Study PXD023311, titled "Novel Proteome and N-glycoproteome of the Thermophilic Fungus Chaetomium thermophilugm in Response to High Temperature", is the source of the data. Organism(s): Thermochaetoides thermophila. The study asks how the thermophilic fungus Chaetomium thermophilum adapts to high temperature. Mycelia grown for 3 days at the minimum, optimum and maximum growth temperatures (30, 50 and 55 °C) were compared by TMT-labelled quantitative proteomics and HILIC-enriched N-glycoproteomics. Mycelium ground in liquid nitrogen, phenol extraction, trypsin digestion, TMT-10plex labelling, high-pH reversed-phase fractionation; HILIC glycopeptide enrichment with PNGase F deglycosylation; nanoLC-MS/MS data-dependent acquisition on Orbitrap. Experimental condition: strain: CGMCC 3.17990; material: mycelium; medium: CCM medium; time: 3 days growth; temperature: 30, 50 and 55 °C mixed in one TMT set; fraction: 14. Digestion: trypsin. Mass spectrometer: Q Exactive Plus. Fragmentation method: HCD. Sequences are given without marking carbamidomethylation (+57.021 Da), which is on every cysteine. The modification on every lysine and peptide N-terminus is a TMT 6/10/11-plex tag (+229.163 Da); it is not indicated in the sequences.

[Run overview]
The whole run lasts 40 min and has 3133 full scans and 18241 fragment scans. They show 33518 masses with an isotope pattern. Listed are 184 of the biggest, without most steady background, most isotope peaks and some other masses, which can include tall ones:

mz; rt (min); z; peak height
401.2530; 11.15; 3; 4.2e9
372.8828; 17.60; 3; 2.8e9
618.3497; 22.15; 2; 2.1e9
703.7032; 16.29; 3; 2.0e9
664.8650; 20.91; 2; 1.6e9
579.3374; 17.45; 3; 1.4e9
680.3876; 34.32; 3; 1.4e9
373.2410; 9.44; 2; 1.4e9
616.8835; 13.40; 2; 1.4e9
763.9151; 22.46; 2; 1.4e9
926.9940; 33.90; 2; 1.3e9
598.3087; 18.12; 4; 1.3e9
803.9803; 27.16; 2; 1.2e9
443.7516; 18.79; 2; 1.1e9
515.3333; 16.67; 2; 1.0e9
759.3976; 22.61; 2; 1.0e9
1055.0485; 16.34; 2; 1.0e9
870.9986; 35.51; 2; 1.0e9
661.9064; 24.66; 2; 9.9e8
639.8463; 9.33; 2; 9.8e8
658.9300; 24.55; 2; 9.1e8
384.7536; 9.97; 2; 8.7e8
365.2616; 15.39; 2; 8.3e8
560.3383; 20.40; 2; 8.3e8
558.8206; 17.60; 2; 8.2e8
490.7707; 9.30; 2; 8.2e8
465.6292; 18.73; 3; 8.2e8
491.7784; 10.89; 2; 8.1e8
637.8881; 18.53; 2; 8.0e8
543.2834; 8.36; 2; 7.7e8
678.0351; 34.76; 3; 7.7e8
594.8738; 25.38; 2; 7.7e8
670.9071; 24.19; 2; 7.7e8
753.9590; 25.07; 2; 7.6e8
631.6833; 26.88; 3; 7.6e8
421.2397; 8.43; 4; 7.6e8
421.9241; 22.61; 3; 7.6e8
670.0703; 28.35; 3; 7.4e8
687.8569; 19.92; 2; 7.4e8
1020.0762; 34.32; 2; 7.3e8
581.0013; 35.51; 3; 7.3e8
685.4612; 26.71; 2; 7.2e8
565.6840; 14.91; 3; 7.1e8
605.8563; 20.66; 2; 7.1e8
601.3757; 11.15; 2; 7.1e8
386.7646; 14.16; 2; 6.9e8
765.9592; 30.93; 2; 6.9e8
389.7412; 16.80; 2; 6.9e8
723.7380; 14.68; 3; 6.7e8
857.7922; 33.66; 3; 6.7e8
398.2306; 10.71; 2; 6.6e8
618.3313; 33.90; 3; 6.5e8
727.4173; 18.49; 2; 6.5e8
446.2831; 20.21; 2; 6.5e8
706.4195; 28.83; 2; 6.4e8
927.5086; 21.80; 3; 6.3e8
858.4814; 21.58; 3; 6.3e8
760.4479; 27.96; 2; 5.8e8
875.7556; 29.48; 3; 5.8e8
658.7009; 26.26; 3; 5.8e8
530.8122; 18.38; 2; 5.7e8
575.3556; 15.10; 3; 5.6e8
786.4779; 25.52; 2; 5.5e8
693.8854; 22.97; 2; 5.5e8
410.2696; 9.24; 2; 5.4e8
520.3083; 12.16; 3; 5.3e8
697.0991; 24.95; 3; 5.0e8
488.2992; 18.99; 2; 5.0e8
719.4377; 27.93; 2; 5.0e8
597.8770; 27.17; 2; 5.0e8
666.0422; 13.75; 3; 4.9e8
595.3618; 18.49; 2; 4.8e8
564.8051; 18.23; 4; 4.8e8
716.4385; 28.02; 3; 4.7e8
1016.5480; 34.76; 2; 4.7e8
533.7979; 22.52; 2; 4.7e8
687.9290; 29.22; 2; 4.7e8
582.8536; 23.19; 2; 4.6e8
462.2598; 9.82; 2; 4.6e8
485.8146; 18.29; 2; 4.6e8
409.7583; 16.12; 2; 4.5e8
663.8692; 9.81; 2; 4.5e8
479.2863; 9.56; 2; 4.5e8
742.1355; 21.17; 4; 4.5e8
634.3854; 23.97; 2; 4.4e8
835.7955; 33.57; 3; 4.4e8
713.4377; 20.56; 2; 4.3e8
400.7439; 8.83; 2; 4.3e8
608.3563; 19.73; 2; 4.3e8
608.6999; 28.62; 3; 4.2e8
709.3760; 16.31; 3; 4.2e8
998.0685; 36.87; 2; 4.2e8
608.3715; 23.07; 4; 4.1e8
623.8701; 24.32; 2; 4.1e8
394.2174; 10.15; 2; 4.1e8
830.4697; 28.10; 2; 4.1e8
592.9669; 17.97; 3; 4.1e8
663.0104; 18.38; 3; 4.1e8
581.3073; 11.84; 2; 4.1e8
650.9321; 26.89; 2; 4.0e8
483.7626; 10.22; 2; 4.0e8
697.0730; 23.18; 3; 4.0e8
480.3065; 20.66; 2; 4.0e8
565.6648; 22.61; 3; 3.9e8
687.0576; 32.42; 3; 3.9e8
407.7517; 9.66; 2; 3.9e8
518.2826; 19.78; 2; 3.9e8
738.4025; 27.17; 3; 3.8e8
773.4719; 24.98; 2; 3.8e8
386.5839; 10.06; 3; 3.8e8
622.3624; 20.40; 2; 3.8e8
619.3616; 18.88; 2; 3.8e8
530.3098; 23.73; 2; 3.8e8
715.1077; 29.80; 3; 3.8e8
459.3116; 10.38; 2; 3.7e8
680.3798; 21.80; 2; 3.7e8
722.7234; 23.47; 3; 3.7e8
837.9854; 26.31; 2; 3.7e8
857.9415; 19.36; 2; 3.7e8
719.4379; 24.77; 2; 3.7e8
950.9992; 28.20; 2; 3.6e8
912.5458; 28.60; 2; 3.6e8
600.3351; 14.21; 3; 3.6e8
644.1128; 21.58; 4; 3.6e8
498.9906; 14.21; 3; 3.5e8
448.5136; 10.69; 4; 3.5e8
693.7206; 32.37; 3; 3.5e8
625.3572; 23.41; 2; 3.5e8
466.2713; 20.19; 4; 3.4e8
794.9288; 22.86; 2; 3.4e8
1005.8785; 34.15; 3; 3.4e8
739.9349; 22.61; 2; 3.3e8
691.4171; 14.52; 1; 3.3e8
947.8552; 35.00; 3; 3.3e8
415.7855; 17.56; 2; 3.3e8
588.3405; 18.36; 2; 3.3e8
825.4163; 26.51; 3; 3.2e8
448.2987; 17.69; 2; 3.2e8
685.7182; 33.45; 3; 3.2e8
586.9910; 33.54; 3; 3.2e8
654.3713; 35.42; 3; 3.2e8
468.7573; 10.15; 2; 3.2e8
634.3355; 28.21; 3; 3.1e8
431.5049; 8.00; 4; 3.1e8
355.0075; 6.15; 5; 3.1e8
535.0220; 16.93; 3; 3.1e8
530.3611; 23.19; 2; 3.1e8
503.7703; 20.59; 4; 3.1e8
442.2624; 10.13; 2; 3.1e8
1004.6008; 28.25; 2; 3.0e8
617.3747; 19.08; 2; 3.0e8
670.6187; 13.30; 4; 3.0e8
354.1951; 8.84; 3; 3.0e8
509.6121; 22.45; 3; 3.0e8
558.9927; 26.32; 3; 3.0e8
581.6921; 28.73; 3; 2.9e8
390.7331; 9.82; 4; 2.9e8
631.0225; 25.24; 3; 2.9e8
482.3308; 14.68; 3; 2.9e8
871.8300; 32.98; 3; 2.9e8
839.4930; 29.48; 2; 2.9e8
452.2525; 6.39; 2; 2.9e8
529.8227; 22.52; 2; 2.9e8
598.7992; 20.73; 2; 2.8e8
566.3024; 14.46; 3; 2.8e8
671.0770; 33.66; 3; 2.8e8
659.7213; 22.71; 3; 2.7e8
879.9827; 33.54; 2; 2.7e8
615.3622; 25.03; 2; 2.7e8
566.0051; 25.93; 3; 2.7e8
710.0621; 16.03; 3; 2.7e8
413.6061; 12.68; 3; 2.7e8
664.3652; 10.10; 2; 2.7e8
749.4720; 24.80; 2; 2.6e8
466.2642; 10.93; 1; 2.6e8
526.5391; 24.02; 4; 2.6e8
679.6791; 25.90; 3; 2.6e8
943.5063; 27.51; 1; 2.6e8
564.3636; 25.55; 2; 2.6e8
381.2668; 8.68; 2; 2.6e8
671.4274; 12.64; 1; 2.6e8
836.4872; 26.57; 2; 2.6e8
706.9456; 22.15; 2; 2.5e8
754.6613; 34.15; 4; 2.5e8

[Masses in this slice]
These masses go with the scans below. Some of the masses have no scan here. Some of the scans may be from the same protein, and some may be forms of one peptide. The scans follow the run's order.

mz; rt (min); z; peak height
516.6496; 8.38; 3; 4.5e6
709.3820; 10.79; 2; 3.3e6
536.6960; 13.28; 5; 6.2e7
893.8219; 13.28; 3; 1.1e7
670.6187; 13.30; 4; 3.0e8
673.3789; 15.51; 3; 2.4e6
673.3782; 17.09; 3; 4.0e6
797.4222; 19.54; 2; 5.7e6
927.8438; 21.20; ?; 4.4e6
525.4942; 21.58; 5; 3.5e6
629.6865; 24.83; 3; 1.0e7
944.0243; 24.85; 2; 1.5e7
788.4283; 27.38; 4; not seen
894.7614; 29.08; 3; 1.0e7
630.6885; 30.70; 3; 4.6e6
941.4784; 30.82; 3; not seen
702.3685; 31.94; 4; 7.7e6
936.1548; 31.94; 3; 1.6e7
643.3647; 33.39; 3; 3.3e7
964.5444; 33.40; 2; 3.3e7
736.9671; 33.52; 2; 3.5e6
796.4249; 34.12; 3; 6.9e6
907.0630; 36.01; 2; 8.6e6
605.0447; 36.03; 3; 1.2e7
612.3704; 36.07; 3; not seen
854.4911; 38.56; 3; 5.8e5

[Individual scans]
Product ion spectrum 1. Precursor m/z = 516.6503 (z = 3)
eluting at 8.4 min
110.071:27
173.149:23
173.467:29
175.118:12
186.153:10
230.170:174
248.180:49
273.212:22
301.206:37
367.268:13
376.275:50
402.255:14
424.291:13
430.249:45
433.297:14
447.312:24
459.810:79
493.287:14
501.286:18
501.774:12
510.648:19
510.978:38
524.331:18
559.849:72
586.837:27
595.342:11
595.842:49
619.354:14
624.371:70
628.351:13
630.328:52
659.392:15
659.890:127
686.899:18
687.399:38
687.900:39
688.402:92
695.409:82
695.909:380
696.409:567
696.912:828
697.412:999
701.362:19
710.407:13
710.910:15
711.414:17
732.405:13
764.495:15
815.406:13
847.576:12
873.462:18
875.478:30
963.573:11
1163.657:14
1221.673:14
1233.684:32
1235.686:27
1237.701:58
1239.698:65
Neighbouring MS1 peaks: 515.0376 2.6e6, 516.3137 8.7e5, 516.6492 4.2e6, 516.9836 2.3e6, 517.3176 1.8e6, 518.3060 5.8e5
Call: AEAEANKK
Chance of being right: 0.90
Assignments:
230.170 intact tag
459.810 y4^2
559.849 y6^2
624.371 y7^2
630.328 b4
376.275 y1
430.249 b2
510.978 prec-NH3^3
301.206 b1
586.837 b7^2
273.212 a1
510.648 prec-H2O^3
701.362 b5
524.331 y5^2
501.286 b3
402.255 a2
367.268 y2^2
815.406 b6
424.291 y3^2
847.576 y3

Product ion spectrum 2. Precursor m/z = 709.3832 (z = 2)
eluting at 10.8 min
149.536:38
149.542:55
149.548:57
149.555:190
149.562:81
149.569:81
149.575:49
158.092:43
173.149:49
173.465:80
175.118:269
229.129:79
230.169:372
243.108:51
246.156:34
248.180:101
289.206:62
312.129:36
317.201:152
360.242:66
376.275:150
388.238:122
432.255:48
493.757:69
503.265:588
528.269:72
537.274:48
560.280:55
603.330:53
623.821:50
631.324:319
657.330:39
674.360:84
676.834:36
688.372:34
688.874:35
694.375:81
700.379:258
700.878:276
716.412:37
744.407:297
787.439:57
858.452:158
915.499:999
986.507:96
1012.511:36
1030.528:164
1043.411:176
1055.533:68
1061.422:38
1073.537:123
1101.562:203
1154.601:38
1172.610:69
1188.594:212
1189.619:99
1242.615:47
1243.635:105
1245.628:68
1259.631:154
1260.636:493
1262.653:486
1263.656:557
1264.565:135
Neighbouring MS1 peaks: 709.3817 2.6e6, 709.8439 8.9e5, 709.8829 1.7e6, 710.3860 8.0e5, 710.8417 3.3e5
Call: SADGAINQSVAR
Chance of being right: 0.99
Assignments:
915.499 y9
503.265 b3
230.169 intact tag
631.324 b5
744.407 b6
700.878 prec-H2O^2 iso1
175.118 y1
700.379 prec-H2O^2
1101.562 y11
1030.528 y10
858.452 b7
317.201 b1
1073.537 b9
388.238 b2
1243.635 b11
986.507 b8
674.360 y6
229.129 y2-NH3
1172.610 b10
1055.533 b9-H2O
360.242 a2
289.206 a1
787.439 y7
603.330 a5
243.108 internal NQ
432.255 y4
158.092 y1-NH3
657.330 y6-NH3
1154.601 b10-H2O
716.412 a6
1012.511 y10-H2O
246.156 y2

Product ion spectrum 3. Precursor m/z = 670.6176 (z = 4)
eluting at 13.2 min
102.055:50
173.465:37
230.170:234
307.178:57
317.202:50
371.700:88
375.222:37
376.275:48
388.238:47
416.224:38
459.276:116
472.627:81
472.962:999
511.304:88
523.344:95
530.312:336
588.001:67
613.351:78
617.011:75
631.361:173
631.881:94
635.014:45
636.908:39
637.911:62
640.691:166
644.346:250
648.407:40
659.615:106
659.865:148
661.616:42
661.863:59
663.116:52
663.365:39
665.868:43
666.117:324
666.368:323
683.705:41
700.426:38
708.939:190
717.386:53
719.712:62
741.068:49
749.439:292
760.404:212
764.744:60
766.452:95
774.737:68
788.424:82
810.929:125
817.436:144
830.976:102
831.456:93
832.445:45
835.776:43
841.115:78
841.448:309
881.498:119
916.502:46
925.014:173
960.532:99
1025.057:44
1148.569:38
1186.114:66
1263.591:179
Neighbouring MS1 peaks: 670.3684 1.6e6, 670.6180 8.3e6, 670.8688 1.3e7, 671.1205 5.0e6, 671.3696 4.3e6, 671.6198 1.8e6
Call: SAAATEASTEDKPGRPEFK
Chance of being right: 0.99
Assignments:
472.962 y8^3
530.312 b4
666.117 prec-H2O^4
666.368 prec-NH3^4
749.439 y4
644.346 b15^3
230.170 intact tag
760.404 b6
708.939 y8^2
1263.591 b11
925.014 y12^2
631.361 b5
640.691 y13^3
810.929 b12^2
881.498 y11^2
459.276 b3
830.976 y10^2
960.532 y13^2
766.452 y9^2
523.344 y2
511.304 y9^3
788.424 y18^3
613.351 b5-H2O
617.011 y12^3
588.001 y11^3
719.712 b17^3
764.744 y17^3
717.386 y15^3
102.055 immonium E
317.202 b1
741.068 y16^3
376.275 y1
388.238 b2
916.502 y12-NH3^2
1025.057 y14^2
683.705 y14^3
700.426 y8-NH3^2
1148.569 b10
375.222 y4^2

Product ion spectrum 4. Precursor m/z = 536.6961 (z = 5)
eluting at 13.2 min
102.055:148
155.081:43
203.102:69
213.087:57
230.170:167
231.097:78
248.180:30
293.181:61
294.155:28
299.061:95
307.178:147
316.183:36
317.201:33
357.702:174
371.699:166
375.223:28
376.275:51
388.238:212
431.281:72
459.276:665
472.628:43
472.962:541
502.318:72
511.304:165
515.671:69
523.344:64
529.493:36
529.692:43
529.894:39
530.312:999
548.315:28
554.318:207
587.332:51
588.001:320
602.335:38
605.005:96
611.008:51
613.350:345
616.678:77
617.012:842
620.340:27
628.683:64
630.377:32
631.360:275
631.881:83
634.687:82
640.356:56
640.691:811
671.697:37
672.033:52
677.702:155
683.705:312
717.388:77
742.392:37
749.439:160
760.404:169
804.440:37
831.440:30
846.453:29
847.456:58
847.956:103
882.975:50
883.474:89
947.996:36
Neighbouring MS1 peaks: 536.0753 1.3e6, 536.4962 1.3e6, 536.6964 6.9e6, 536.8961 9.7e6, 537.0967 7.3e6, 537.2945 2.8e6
Same neutral mass as scan 3, in a different charge state and at about the same time. Recurring here: scan 3's y4^2, y8^3, y9^3, y11^3, y12^3, y13^3, y14^3 and y15^3.
Call: SAAATEASTEDKPGRPEFK
Chance of being right: 0.99
Assignments:
530.312 b4
617.012 y12^3
640.691 y13^3
459.276 b3
472.962 y8^3
613.350 b5-H2O
588.001 y11^3
683.705 y14^3
631.360 b5
388.238 b2
554.318 y10^3
760.404 b6
230.170 intact tag
511.304 y9^3
749.439 y4
102.055 immonium E
231.097 internal TE
717.388 y15^3
502.318 a4
431.281 a3
203.102 internal TE-CO
523.344 y2
213.087 internal TE-H2O
376.275 y1
155.081 internal PG
602.335 internal EDK
742.392 b6-H2O
317.201 b1
831.440 b7
375.223 y4^2

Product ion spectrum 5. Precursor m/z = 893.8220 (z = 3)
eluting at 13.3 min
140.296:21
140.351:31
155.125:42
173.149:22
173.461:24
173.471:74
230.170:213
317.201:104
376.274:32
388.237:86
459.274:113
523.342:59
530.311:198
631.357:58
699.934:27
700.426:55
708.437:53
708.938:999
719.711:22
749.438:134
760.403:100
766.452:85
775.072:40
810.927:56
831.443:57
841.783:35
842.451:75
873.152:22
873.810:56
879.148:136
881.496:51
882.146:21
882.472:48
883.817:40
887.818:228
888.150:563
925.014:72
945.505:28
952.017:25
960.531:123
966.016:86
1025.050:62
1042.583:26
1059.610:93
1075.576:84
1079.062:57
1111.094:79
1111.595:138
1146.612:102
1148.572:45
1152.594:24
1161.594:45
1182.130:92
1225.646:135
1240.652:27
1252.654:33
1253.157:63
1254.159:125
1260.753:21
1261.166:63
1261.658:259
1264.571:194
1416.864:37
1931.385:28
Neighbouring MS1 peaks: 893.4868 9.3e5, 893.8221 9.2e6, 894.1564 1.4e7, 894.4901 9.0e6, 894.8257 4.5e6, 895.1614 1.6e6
The same neutral mass as scan 4, at another charge and at about the same time. The peaks in common include that scan's b3, b4, b5, b6, b7, y1, y2 and y4.
Call: SAAATEASTEDKPGRPEFK
Chance of being right: 0.99
Assignments:
708.938 y8^2
888.150 prec-NH3^3
887.818 prec-H2O^3
230.170 intact tag
530.311 b4
1111.595 y16^2 iso1
749.438 y4
960.531 y13^2
459.274 b3
317.201 b1
1146.612 y17^2
760.403 b6
1059.610 y7
1182.130 y18^2
966.016 b15^2
388.237 b2
766.452 y9^2
1075.576 y15^2
1111.094 y16^2
925.014 y12^2
1025.050 y14^2
523.342 y2
631.357 b5
831.443 b7
1079.062 b17^2
810.927 b12^2
700.426 y8-NH3^2
881.496 y11^2
1416.864 y8
376.274 y1
699.934 y8-H2O^2
1042.583 y7-NH3
952.017 y13-NH3^2
1152.594 b18^2

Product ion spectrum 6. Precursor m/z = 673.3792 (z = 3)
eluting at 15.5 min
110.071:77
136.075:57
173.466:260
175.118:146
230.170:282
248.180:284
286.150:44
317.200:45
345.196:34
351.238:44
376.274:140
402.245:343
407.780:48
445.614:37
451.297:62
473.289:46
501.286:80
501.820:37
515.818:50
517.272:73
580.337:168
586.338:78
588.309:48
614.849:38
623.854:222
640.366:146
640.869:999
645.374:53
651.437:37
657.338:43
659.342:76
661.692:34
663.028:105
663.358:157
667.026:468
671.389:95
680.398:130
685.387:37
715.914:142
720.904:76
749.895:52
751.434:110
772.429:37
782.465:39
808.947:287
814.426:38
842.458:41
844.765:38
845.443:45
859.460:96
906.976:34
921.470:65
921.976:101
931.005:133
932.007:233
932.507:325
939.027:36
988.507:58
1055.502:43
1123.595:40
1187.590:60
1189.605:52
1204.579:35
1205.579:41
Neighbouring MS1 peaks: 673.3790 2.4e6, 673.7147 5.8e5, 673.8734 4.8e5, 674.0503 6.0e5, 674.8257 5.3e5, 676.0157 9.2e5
Call: KNLSEESLAAN(deam)VQR
Chance of being right: 0.99
Assignments:
402.245 y3
808.947 b11^2
230.170 intact tag
623.854 b7^2
580.337 b6^2
175.118 y1
715.914 b9^2
680.398 b8^2
751.434 b10^2
859.460 y8
671.389 b8-H2O^2
659.342 y6
517.272 y4
451.297 b4^2
988.507 y9
515.818 b5^2
407.780 b3^2
588.309 y5
286.150 y2-NH3
351.238 b2^2
1205.579 y11 iso1
614.849 b7-H2O^2
772.429 y7
1204.579 y11

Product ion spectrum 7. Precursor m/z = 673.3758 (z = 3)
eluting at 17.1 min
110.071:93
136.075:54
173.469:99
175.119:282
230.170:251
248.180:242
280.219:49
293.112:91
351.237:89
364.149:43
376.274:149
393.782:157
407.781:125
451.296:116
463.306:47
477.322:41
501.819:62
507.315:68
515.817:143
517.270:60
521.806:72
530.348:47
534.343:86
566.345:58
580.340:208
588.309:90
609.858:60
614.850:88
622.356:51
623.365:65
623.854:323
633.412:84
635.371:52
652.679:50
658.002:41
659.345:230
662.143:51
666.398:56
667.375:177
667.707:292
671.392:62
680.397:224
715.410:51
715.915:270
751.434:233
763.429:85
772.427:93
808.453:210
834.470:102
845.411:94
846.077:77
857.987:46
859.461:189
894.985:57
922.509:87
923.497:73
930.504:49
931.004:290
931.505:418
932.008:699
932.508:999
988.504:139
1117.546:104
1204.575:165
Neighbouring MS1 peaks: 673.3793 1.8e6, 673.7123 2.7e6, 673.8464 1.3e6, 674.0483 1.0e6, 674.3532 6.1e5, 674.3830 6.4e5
The same precursor as scan 6, but 2 min later. A modification may sit on another residue here, which would move the fragments between the two sites. The peaks in common include scan 6's y1, y4, y5, y6, y7, y8, y9 and y11.
Call: KNLSEESLAANVQ(deam)R
Chance of being right: 0.95
Assignments:
623.854 b7^2
667.707 prec-NH3^3
175.119 y1
715.915 b9^2
230.170 intact tag
751.434 b10^2
659.345 y6
680.397 b8^2
808.453 b11^2
580.340 b6^2
859.461 y8
667.375 prec-H2O^3
1204.575 y11
515.817 b5^2
988.504 y9
407.781 b3^2
451.296 b4^2
1117.546 y10
772.427 y7
588.309 y5
351.237 b2^2
614.850 b7-H2O^2
922.509 b13^2
671.392 b8-H2O^2
517.270 y4
857.987 b12^2

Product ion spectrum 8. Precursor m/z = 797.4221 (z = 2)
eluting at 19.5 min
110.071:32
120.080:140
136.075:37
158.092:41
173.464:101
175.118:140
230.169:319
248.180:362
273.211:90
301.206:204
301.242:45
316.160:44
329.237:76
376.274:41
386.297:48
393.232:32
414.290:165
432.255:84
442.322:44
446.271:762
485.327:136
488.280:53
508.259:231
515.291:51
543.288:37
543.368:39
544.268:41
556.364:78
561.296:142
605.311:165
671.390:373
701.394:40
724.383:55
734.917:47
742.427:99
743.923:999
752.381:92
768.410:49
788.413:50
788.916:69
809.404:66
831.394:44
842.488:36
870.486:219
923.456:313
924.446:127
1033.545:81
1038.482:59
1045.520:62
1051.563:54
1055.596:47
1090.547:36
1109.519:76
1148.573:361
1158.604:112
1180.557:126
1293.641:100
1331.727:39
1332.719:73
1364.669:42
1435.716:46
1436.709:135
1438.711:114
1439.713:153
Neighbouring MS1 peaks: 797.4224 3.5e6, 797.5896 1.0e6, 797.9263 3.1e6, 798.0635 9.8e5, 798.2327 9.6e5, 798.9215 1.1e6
Call: ALAADAQYN(deam)LTGR
Chance of being right: 0.99
Assignments:
446.271 y4
671.390 b5
1148.573 b9
230.169 intact tag
923.456 y8
870.486 b7
301.206 b1
414.290 b2
561.296 y5
175.118 y1
485.327 b3
1180.557 y11
1293.641 y12
742.427 b6
273.211 a1
1033.545 b8
556.364 b4
1109.519 y10
788.916 prec-NH3^2
1038.482 y9
788.413 prec-H2O^2
386.297 a2
316.160 y3-NH3
544.268 y5-NH3
158.092 y1-NH3
543.288 y5-H2O
136.075 immonium Y
842.488 a7

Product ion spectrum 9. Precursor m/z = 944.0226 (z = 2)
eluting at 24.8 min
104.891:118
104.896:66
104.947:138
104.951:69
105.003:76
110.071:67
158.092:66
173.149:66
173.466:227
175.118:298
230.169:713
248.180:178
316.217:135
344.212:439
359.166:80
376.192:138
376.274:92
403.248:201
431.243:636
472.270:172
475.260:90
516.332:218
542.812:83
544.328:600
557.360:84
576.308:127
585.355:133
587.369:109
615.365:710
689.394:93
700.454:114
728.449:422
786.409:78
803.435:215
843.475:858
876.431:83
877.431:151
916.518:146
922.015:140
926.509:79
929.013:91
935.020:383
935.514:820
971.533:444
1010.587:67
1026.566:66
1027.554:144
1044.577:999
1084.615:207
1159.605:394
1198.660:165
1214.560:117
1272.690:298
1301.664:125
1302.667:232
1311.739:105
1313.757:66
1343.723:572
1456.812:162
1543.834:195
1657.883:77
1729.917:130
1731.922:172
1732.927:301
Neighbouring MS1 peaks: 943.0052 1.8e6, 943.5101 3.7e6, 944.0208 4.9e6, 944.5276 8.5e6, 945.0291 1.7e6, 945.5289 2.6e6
Call: NSIAIDQINLTVSNR
Chance of being right: 0.99
Assignments:
1044.577 y9
843.475 b6
935.514 prec-NH3^2
230.169 intact tag
615.365 b4
431.243 b2
544.328 b3
1343.723 y12
971.533 b7
344.212 b1
728.449 b5
1159.605 y10
935.020 prec-H2O^2
175.118 y1
1272.690 y11
516.332 a3
803.435 y7
1084.615 b8
403.248 a2
1543.834 y14
1198.660 b9
1456.812 y13
916.518 y8
1027.554 y9-NH3
376.192 y3
316.217 a1
576.308 y5
700.454 a5
587.369 a4
1311.739 b10
689.394 y6
475.260 y4
359.166 y3-NH3
786.409 y7-NH3
158.092 y1-NH3
1026.566 y9-H2O

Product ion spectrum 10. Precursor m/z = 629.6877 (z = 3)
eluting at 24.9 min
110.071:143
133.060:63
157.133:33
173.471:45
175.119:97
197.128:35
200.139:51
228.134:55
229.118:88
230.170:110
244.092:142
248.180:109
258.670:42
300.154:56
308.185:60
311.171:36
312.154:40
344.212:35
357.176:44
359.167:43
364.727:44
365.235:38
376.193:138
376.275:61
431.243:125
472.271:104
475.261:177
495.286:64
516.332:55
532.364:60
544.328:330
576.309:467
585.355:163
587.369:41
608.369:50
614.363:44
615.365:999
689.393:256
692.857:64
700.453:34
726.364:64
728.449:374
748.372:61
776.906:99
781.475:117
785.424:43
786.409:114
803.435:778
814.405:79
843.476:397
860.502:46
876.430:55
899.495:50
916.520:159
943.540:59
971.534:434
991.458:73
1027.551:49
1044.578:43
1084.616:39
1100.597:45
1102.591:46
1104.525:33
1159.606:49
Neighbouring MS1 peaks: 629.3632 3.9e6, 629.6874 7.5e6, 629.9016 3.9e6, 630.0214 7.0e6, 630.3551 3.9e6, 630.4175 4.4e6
Same neutral mass as scan 9, at another charge and at about the same time. Shared peaks include that scan's y3, y4, y5, y6, y7, y8, y9 and y10.
Call: NSIAIDQINLTVSNR
Chance of being right: 0.99
Assignments:
615.365 b4
803.435 y7
576.309 y5
971.534 b7
843.476 b6
728.449 b5
544.328 b3
689.393 y6
475.261 y4
916.520 y8
244.092 internal DQ
376.193 y3
431.243 b2
786.409 y7-NH3
230.170 intact tag
175.119 y1
229.118 internal ID
943.540 a7
300.154 internal AID
516.332 a3
228.134 internal IN
200.139 internal IN-CO
899.495 y8-NH3
1027.551 y9-NH3
1159.606 y10
357.176 internal IDQ
1044.578 y9
785.424 y7-H2O
359.167 y3-NH3
587.369 a4
1084.616 b8
344.212 b1
700.453 a5

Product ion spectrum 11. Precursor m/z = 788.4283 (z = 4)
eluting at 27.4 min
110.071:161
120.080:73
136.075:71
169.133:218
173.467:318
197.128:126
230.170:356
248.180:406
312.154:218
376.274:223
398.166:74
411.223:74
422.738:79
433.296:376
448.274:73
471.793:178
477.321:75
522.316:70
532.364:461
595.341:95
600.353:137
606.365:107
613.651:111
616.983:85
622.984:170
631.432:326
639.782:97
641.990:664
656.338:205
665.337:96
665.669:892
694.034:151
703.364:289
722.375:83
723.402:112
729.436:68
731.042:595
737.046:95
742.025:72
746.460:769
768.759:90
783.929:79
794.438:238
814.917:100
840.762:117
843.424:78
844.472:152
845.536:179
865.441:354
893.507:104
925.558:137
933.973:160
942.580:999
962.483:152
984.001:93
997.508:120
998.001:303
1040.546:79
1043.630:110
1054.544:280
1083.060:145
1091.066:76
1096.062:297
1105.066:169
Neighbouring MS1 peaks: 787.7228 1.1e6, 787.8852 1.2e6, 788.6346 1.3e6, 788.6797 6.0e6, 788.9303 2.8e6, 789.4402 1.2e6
Call: none found

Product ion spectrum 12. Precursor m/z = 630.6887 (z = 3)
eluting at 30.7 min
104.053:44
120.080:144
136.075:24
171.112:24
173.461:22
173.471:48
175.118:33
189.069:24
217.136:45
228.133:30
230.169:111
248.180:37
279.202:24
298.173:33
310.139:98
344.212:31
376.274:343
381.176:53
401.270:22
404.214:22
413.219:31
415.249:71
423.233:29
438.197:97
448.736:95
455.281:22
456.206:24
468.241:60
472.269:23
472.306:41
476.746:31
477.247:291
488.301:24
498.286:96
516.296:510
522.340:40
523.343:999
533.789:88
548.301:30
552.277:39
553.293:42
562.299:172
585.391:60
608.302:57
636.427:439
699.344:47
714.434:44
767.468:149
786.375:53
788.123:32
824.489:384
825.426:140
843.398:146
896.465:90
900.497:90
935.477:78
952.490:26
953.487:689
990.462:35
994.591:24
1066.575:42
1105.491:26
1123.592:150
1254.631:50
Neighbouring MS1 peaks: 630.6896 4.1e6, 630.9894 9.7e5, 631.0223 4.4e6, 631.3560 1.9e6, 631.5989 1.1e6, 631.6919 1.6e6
Call: NATPPDAGLGMIFK
Chance of being right: 0.99
Assignments:
523.343 y2
953.487 b8
516.296 b3
636.427 y3
824.489 y5
376.274 y1
1123.592 b10
767.468 y4
120.080 immonium F
825.426 b6
230.169 intact tag
310.139 internal PPD
438.197 internal PPDAG
498.286 b3-H2O
896.465 b7
935.477 b8-H2O
415.249 b2
381.176 internal PPDA
1254.631 b11
104.053 immonium M
1066.575 b9
344.212 b1
228.133 internal GLG
189.069 internal GM
171.112 internal GL
994.591 y7
488.301 a3

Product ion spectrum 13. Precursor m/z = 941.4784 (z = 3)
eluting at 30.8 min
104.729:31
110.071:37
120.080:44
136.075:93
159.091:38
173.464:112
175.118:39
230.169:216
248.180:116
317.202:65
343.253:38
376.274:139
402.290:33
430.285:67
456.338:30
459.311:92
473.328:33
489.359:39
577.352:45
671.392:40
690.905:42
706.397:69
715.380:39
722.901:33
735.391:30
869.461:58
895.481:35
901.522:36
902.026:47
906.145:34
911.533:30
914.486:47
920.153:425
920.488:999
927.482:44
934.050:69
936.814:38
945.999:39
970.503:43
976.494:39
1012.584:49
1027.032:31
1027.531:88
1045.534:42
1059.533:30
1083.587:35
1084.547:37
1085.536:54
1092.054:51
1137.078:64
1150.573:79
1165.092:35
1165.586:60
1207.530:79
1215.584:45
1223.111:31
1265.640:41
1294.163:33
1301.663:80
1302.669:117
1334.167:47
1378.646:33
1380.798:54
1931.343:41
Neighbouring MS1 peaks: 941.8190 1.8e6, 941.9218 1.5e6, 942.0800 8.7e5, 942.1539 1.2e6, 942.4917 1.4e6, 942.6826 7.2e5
Call: SLFEYTGGMYPELITRPDM(ox)K
Chance of being right: 0.90
Assignments:
920.488 prec-CH4SO^3 iso1
920.153 prec-CH4SO^3
230.169 intact tag
376.274 y1
136.075 immonium Y
459.311 y2-CH4SO
1027.531 b7
1150.573 b18^2
706.397 b4
430.285 b2
317.202 b1
869.461 b5
1380.798 y10-CH4SO
577.352 b3
1215.584 b9
120.080 immonium F
970.503 b6
690.905 y10-CH4SO^2
671.392 y4-CH4SO
1084.547 b8
402.290 a2
1378.646 b10
722.901 y10^2
735.391 y4

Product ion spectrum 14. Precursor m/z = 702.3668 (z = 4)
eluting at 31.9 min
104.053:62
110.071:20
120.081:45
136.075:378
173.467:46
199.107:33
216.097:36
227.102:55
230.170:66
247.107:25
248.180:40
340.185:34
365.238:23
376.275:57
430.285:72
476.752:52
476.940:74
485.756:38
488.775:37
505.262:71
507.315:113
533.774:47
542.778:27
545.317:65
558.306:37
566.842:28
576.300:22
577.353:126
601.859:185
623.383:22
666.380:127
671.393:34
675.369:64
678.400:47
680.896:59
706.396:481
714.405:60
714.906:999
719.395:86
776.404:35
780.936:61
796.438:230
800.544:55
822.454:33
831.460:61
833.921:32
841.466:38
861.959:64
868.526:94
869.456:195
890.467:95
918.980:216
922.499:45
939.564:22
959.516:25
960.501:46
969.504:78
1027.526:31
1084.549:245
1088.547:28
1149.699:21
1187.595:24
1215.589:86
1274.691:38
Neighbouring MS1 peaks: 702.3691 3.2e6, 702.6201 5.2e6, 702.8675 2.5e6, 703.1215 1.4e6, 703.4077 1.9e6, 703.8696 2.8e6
Compared with scan 13, the neutral mass is about 15.98 Da lighter. The peaks in common include scan 13's b2, b3, b4, b5, b7, b8, b9 and y1. Shifted by that mass, divided by the ion's charge: scan 13's y10^2 to 714.906.
Call: SLFEYTGGMYPELITRPDMK
Chance of being right: 0.99
Assignments:
714.906 y10^2
706.396 b4
136.075 immonium Y
1084.549 b8
796.438 y11^2
918.980 y14^2
869.456 b5
601.859 y8^2
666.380 y9^2
577.353 b3
507.315 y2
890.467 y13^2
1215.589 b9
719.395 y4
969.504 y15^2
476.940 y10^3
430.285 b2
230.170 intact tag
545.317 y7^2
861.959 y12^2
104.053 immonium M
376.275 y1
227.102 internal PE
678.400 a4
960.501 y15-H2O^2
120.081 immonium F
841.466 a5
488.775 y6^2
216.097 internal TGG
340.185 internal PEL
199.107 internal PE-CO
1027.526 b7
959.516 y6-NH3
1187.595 a9

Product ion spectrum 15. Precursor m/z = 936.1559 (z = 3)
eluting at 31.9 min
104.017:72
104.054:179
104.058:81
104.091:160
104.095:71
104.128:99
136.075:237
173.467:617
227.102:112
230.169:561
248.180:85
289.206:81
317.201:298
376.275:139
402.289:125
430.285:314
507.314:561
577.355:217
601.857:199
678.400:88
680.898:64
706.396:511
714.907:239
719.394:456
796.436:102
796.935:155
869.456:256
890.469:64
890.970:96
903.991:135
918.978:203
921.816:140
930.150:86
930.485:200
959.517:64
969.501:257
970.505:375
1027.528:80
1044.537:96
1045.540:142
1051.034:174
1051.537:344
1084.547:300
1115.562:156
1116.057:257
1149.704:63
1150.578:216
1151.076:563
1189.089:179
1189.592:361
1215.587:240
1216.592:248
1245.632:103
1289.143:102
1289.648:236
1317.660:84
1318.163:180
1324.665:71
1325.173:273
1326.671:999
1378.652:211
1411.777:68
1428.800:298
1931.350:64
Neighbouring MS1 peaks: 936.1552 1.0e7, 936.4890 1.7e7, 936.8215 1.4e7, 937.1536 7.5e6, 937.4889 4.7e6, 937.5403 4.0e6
The same neutral mass as scan 14, in a different charge state and at about the same time. Shared peaks include scan 14's y2, y4, y8^2, y10^2, y11^2, y13^2, y14^2 and y15^2.
Call: SLFEYTGGMYPELITRPDMK
Chance of being right: 0.99
Assignments:
1151.076 b18^2 iso1
230.169 intact tag
507.314 y2
706.396 b4
719.394 y4
970.505 b6
1189.592 y18^2 iso1
1051.537 y16^2 iso1
430.285 b2
1084.547 b8
317.201 b1
1428.800 y10
1116.057 y17^2 iso1
969.501 y15^2
869.456 b5
1216.592 b9 iso1
1215.587 b9
714.907 y10^2
136.075 immonium Y
577.355 b3
1150.578 b18^2
1378.652 b10
918.978 y14^2
930.485 prec-NH3^3
601.857 y8^2
1189.089 y18^2
104.054 immonium M
1051.034 y16^2
1115.562 y17^2
796.935 y11^2 iso1
376.275 y1
402.289 a2
227.102 internal PE
1245.632 y19^2
796.436 y11^2
1044.537 b16^2
890.970 y13^2 iso1
678.400 a4
930.150 prec-H2O^3
289.206 a1
1027.528 b7
1411.777 y10-NH3
890.469 y13^2
959.517 y6-NH3

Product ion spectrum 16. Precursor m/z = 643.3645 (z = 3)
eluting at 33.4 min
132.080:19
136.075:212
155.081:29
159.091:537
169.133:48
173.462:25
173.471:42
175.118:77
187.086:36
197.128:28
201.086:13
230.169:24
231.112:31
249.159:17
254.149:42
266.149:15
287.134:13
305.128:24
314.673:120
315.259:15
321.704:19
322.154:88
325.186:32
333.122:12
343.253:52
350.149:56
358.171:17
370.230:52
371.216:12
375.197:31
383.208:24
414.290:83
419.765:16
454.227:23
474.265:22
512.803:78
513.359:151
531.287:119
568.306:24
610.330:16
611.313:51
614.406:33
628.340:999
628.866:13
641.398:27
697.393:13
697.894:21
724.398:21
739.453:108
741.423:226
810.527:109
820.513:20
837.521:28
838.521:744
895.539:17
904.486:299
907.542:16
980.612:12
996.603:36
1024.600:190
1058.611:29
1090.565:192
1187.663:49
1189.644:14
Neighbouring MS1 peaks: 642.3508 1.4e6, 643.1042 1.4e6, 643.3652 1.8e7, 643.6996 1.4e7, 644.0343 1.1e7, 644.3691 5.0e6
Call: IAVEPVWYLPGVAER
Chance of being right: 0.99
Assignments:
628.340 y6
838.521 b6
159.091 immonium W
904.486 y8
741.423 y7
136.075 immonium Y
1090.565 y9
1024.600 b7
513.359 b3
314.673 y6^2
531.287 y5
810.527 a6
739.453 b5
322.154 internal WY-CO
414.290 b2
175.118 y1
350.149 internal WY
343.253 b1
611.313 y6-NH3
1187.663 b8
169.133 internal PV-CO
254.149 internal PGV
996.603 a7
325.186 internal PGVA
375.197 y3
155.081 internal PG
197.128 internal PV
230.169 intact tag
383.208 internal PVW
454.227 internal PGVAE
474.265 y4
724.398 y7-NH3
820.513 b6-H2O
358.171 y3-NH3
610.330 y6-H2O
315.259 a1
266.149 y5^2
287.134 y2-NH3
201.086 internal AE
371.216 y7^2

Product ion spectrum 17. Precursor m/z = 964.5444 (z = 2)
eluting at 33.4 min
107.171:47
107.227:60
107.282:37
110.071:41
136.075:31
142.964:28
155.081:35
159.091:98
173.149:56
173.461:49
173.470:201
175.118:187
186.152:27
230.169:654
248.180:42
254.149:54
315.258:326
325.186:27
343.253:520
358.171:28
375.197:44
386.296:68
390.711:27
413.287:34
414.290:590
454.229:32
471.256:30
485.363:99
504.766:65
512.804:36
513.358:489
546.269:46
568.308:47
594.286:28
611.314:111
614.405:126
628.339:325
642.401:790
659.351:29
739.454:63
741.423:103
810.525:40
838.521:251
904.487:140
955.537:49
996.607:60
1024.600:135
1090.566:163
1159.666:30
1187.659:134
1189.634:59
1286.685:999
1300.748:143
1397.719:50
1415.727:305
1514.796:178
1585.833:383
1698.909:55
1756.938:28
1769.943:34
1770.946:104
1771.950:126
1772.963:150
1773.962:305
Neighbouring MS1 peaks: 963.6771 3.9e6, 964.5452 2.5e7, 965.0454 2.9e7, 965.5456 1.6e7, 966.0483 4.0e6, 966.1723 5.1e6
The same neutral mass as scan 16, in a different charge state and at about the same time. The peaks in common include scan 16's b7, b8, y1, y3, y6, y7, y8 and y9.
Call: IAVEPVWYLPGVAER
Chance of being right: 0.99
Assignments:
1286.685 y11
642.401 b4
230.169 intact tag
414.290 b2
343.253 b1
513.358 b3
1585.833 y14
315.258 a1
628.339 y6
1415.727 y12
838.521 b6
175.118 y1
1514.796 y13
1090.566 y9
1300.748 b9
904.487 y8
1024.600 b7
1187.659 b8
614.405 a4
611.314 y6-NH3
741.423 y7
485.363 a3
159.091 immonium W
386.296 a2
739.454 b5
996.607 a7
1189.634 y10
254.149 internal PGV
1397.719 y12-H2O
955.537 prec-H2O^2
546.269 internal PVWY
375.197 y3
810.525 a6
155.081 internal PG
454.229 internal PGVAE
136.075 immonium Y
1159.666 a8
659.351 internal PVWYL
358.171 y3-NH3
325.186 internal PGVA

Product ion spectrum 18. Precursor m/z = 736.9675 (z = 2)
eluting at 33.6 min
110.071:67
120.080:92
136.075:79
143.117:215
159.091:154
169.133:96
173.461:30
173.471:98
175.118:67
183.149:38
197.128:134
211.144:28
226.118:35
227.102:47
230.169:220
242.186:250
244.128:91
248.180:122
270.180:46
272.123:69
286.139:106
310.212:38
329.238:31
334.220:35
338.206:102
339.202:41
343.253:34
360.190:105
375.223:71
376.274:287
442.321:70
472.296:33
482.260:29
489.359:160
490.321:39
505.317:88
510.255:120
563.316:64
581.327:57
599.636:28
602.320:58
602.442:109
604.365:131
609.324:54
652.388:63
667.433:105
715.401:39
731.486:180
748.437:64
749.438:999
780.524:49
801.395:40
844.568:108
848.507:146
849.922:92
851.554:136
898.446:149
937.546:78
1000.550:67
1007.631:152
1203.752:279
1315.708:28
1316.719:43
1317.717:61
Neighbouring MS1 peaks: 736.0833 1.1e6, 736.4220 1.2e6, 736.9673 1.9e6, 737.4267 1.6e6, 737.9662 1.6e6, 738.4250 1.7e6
Call: unassigned

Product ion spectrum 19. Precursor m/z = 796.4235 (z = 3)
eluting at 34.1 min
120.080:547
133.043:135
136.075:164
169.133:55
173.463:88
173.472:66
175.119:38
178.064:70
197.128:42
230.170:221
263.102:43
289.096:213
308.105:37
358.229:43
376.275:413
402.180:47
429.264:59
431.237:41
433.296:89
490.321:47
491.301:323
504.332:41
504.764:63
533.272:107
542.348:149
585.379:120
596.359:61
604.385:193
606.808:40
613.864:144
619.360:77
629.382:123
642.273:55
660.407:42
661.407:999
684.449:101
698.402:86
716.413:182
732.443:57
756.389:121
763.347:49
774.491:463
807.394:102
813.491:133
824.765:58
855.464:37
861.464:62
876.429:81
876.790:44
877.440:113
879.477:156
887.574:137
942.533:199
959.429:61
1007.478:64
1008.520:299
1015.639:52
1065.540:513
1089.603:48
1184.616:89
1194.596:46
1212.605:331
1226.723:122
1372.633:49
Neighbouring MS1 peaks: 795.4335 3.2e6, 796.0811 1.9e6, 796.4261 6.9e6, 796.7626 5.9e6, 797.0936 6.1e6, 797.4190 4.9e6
Call: QALSSYEGFCQLLGLDK
Chance of being right: 0.99
Assignments:
661.407 y4
120.080 immonium F
1065.540 b8
774.491 y5
376.275 y1
1212.605 b9
491.301 y2
1008.520 b7
230.170 intact tag
289.096 internal CQ
604.385 y3
716.413 b5
136.075 immonium Y
879.477 b6
542.348 b3
887.574 y6
133.043 immonium C(cam)
629.382 b4
1184.616 a9
698.402 b5-H2O
861.464 b6-H2O
429.264 b2
1015.639 y7
1372.633 b10
402.180 internal CQL
1194.596 b9-H2O
358.229 b1
308.105 internal FC

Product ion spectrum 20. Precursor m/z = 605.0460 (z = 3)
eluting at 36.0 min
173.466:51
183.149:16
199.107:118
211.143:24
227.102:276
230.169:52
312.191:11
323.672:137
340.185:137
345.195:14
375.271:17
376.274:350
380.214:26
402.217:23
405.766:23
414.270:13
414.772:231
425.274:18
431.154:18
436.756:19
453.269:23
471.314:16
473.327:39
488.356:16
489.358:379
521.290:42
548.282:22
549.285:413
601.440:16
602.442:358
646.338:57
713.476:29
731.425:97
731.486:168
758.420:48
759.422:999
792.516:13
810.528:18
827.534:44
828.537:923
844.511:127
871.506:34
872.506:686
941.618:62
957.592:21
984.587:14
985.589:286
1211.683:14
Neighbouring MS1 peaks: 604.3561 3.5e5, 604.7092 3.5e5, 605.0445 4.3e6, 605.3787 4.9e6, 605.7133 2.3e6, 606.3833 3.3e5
Call: DGFPLILPELLK
Chance of being right: 0.99
Assignments:
759.422 b5
828.537 y5
872.506 b6
549.285 b3
489.358 y2
602.442 y3
376.274 y1
985.589 b7
227.102 internal PE
414.772 y5^2
731.486 y4
340.185 internal LPE
844.511 a6
199.107 internal PE-CO
731.425 a5
941.618 y6
646.338 b4
230.169 intact tag
521.290 a3
713.476 y4-H2O
211.143 internal PL
453.269 internal ILPE
405.766 y5-H2O^2
402.217 b2
957.592 a7
810.528 y5-H2O
471.314 y6^2
183.149 internal PL-CO
1211.683 b9
345.195 b1

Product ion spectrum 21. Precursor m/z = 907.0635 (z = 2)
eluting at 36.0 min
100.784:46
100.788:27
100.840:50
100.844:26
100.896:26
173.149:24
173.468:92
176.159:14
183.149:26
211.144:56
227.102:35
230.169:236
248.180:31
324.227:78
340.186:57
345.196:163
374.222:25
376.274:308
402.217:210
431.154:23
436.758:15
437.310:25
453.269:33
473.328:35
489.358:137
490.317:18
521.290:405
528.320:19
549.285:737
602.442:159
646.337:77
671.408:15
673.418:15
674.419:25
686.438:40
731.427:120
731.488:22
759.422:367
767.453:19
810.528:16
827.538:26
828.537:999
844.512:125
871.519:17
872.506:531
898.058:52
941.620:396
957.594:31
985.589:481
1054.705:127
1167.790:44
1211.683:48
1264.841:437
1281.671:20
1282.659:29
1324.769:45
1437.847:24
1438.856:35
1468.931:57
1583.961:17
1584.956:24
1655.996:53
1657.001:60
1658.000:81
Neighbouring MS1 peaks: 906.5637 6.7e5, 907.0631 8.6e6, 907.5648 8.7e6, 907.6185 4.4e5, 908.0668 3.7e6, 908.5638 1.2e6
The same neutral mass as scan 20, in a different charge state and at about the same time. Recurring here: scan 20's b7, b9, y1, y2, y3, y4, y5 and y6.
Call: DGFPLILPELLK
Chance of being right: 0.99
Assignments:
828.537 y5
549.285 b3
872.506 b6
985.589 b7
1264.841 y9
521.290 a3
941.620 y6
759.422 b5
376.274 y1
230.169 intact tag
402.217 b2
345.196 b1
602.442 y3
489.358 y2
1054.705 y7
844.512 a6
731.427 a5
324.227 internal PLI
646.337 b4
1468.931 y11
340.186 internal LPE
211.144 internal PL
898.058 prec-H2O^2
1211.683 b9
1324.769 b10
1167.790 y8
227.102 internal PE
1438.856 b11 iso1
453.269 internal ILPE
957.594 a7
183.149 internal PL-CO
437.310 internal PLIL
374.222 a2
1437.847 b11
731.488 y4
810.528 y5-H2O

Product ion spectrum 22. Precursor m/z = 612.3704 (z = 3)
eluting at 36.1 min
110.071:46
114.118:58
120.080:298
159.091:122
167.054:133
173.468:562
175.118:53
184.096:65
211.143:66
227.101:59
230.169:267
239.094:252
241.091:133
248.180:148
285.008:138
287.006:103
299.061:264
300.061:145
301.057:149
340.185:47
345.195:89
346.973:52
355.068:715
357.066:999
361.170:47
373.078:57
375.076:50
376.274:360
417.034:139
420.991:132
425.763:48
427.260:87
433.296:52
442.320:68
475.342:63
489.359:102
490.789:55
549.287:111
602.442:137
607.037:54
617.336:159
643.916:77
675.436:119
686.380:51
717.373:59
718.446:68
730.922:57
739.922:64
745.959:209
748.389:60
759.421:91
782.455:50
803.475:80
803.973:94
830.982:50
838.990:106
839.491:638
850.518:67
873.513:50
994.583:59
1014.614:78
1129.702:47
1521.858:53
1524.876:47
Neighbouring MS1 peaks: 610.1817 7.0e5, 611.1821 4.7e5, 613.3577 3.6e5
Compared with scan 20, this peptide measures about 21.97 Da heavier. The peaks in common include that scan's b1, b3, b5, y1, y2 and y3. Moved by the same mass, divided by the ion's charge: that scan's y5 to 850.518, y5^2 to 425.763.
Call: DGFPLILPELLK with a sodium ion in place of a proton (+21.982 Da); the site is not settled
Chance of being right: 0.90
Assignments:
376.274 y1
120.080 immonium F
230.169 intact tag
745.959 y11^2
602.442 y3
549.287 b3
489.359 y2
759.421 b5
345.195 b1
643.916 y9^2
850.518 y5
425.763 y5^2

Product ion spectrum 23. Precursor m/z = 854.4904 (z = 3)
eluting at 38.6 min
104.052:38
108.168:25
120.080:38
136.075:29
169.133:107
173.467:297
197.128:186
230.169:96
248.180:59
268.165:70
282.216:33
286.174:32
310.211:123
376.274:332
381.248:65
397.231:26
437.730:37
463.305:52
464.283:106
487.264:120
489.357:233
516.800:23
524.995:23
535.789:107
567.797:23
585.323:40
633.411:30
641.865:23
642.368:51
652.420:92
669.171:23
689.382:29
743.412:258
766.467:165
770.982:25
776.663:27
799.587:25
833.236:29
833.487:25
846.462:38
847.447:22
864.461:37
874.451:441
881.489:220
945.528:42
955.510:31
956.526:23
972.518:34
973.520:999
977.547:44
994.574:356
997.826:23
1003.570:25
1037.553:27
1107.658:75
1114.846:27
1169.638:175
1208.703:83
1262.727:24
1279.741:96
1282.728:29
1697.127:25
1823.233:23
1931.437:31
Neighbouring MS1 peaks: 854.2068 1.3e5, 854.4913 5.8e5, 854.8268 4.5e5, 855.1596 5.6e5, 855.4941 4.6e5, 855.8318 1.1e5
Call: VVEADMVPVIATILDNYIK
Chance of being right: 0.99
Assignments:
973.520 b7
874.451 b6
994.574 y6
376.274 y1
743.412 b5
489.357 y2
881.489 y5
197.128 internal VP
1169.638 b9
766.467 y4
310.211 internal PVI
169.133 internal VP-CO
1279.741 y9
230.169 intact tag
652.420 y3
1208.703 y8
1107.658 y7
268.165 internal IAT-H2O
381.248 internal PVIA
977.547 y6-NH3
945.528 a7
846.462 a6
104.052 immonium M
864.461 y5-NH3
286.174 internal IAT
955.510 b7-H2O
1282.728 b10
136.075 immonium Y

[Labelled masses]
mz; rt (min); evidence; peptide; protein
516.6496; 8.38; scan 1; AEAEANKK; 60S ribosomal protein L13 (G0S992)
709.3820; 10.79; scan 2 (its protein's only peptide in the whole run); SADGAINQSVAR; Vacuolar import and degradation protein 21 (G0SFN4) (rests on one peptide)
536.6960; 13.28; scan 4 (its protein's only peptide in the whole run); SAAATEASTEDKPGRPEFK; Thioredoxin-like protein (G0S1Q4) (rests on one peptide)
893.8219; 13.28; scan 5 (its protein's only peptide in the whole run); SAAATEASTEDKPGRPEFK; Thioredoxin-like protein (G0S1Q4) (rests on one peptide)
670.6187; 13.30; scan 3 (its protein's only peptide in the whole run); SAAATEASTEDKPGRPEFK; Thioredoxin-like protein (G0S1Q4) (rests on one peptide)
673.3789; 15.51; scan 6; KNLSEESLAAN(deam)VQR; 60S ribosomal protein L13 (G0S992)
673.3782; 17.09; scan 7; KNLSEESLAANVQ(deam)R; 60S ribosomal protein L13 (G0S992)
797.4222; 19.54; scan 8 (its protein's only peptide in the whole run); ALAADAQYN(deam)LTGR; RNA recognition motif-containing protein (G0S940) (rests on one peptide)
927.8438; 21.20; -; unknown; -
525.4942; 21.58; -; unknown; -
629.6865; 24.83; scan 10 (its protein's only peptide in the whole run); NSIAIDQINLTVSNR; non-specific serine/threonine protein kinase (G0S6N1) (rests on one peptide)
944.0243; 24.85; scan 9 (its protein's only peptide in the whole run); NSIAIDQINLTVSNR; non-specific serine/threonine protein kinase (G0S6N1) (rests on one peptide)
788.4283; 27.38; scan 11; unknown; -
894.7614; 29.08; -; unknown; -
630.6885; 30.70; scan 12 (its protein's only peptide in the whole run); NATPPDAGLGMIFK; GTPase-activating protein gyp2-like protein (G0RZW8) (rests on one peptide)
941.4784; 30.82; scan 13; SLFEYTGGMYPELITRPDM(ox)K; Uncharacterized protein (G0S7T6)
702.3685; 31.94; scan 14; SLFEYTGGMYPELITRPDMK; Uncharacterized protein (G0S7T6)
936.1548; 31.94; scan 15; SLFEYTGGMYPELITRPDMK; Uncharacterized protein (G0S7T6)
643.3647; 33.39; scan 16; IAVEPVWYLPGVAER; Uncharacterized protein (G0S7T6)
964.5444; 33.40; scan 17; IAVEPVWYLPGVAER; Uncharacterized protein (G0S7T6)
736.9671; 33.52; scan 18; unknown; -
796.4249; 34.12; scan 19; QALSSYEGFCQLLGLDK; Importin N-terminal domain-containing protein (G0SB02)
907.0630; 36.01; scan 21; DGFPLILPELLK; Importin N-terminal domain-containing protein (G0SB02)
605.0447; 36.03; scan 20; DGFPLILPELLK; Importin N-terminal domain-containing protein (G0SB02)
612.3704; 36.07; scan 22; DGFPLILPELLK with a sodium ion in place of a proton (+21.982 Da) (unlocalised); Importin N-terminal domain-containing protein (G0SB02)
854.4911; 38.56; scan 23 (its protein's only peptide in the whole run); VVEADMVPVIATILDNYIK; MYND-type zinc finger protein samB (G0SGC3) (rests on one peptide)

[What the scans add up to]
- Scans 1, 6 and 7: 2 peptides of 60S ribosomal protein L13 (CTHT_0045000, G0S992, Chaetomium thermophilum). These scans cover residues 102-115 and 206-213 of its 213 residues.
- Scans 13, 14, 15, 16 and 17: 2 peptides of Uncharacterized protein (CTHT_0028760, G0S7T6, Chaetomium thermophilum). These scans cover residues 262-276 and 287-306 of its 500 residues.
- Scans 19, 20, 21 and 22: 2 peptides of Importin N-terminal domain-containing protein (CTHT_0048410, G0SB02, Chaetomium thermophilum). These scans cover residues 716-732 and 803-814 of its 1283 residues.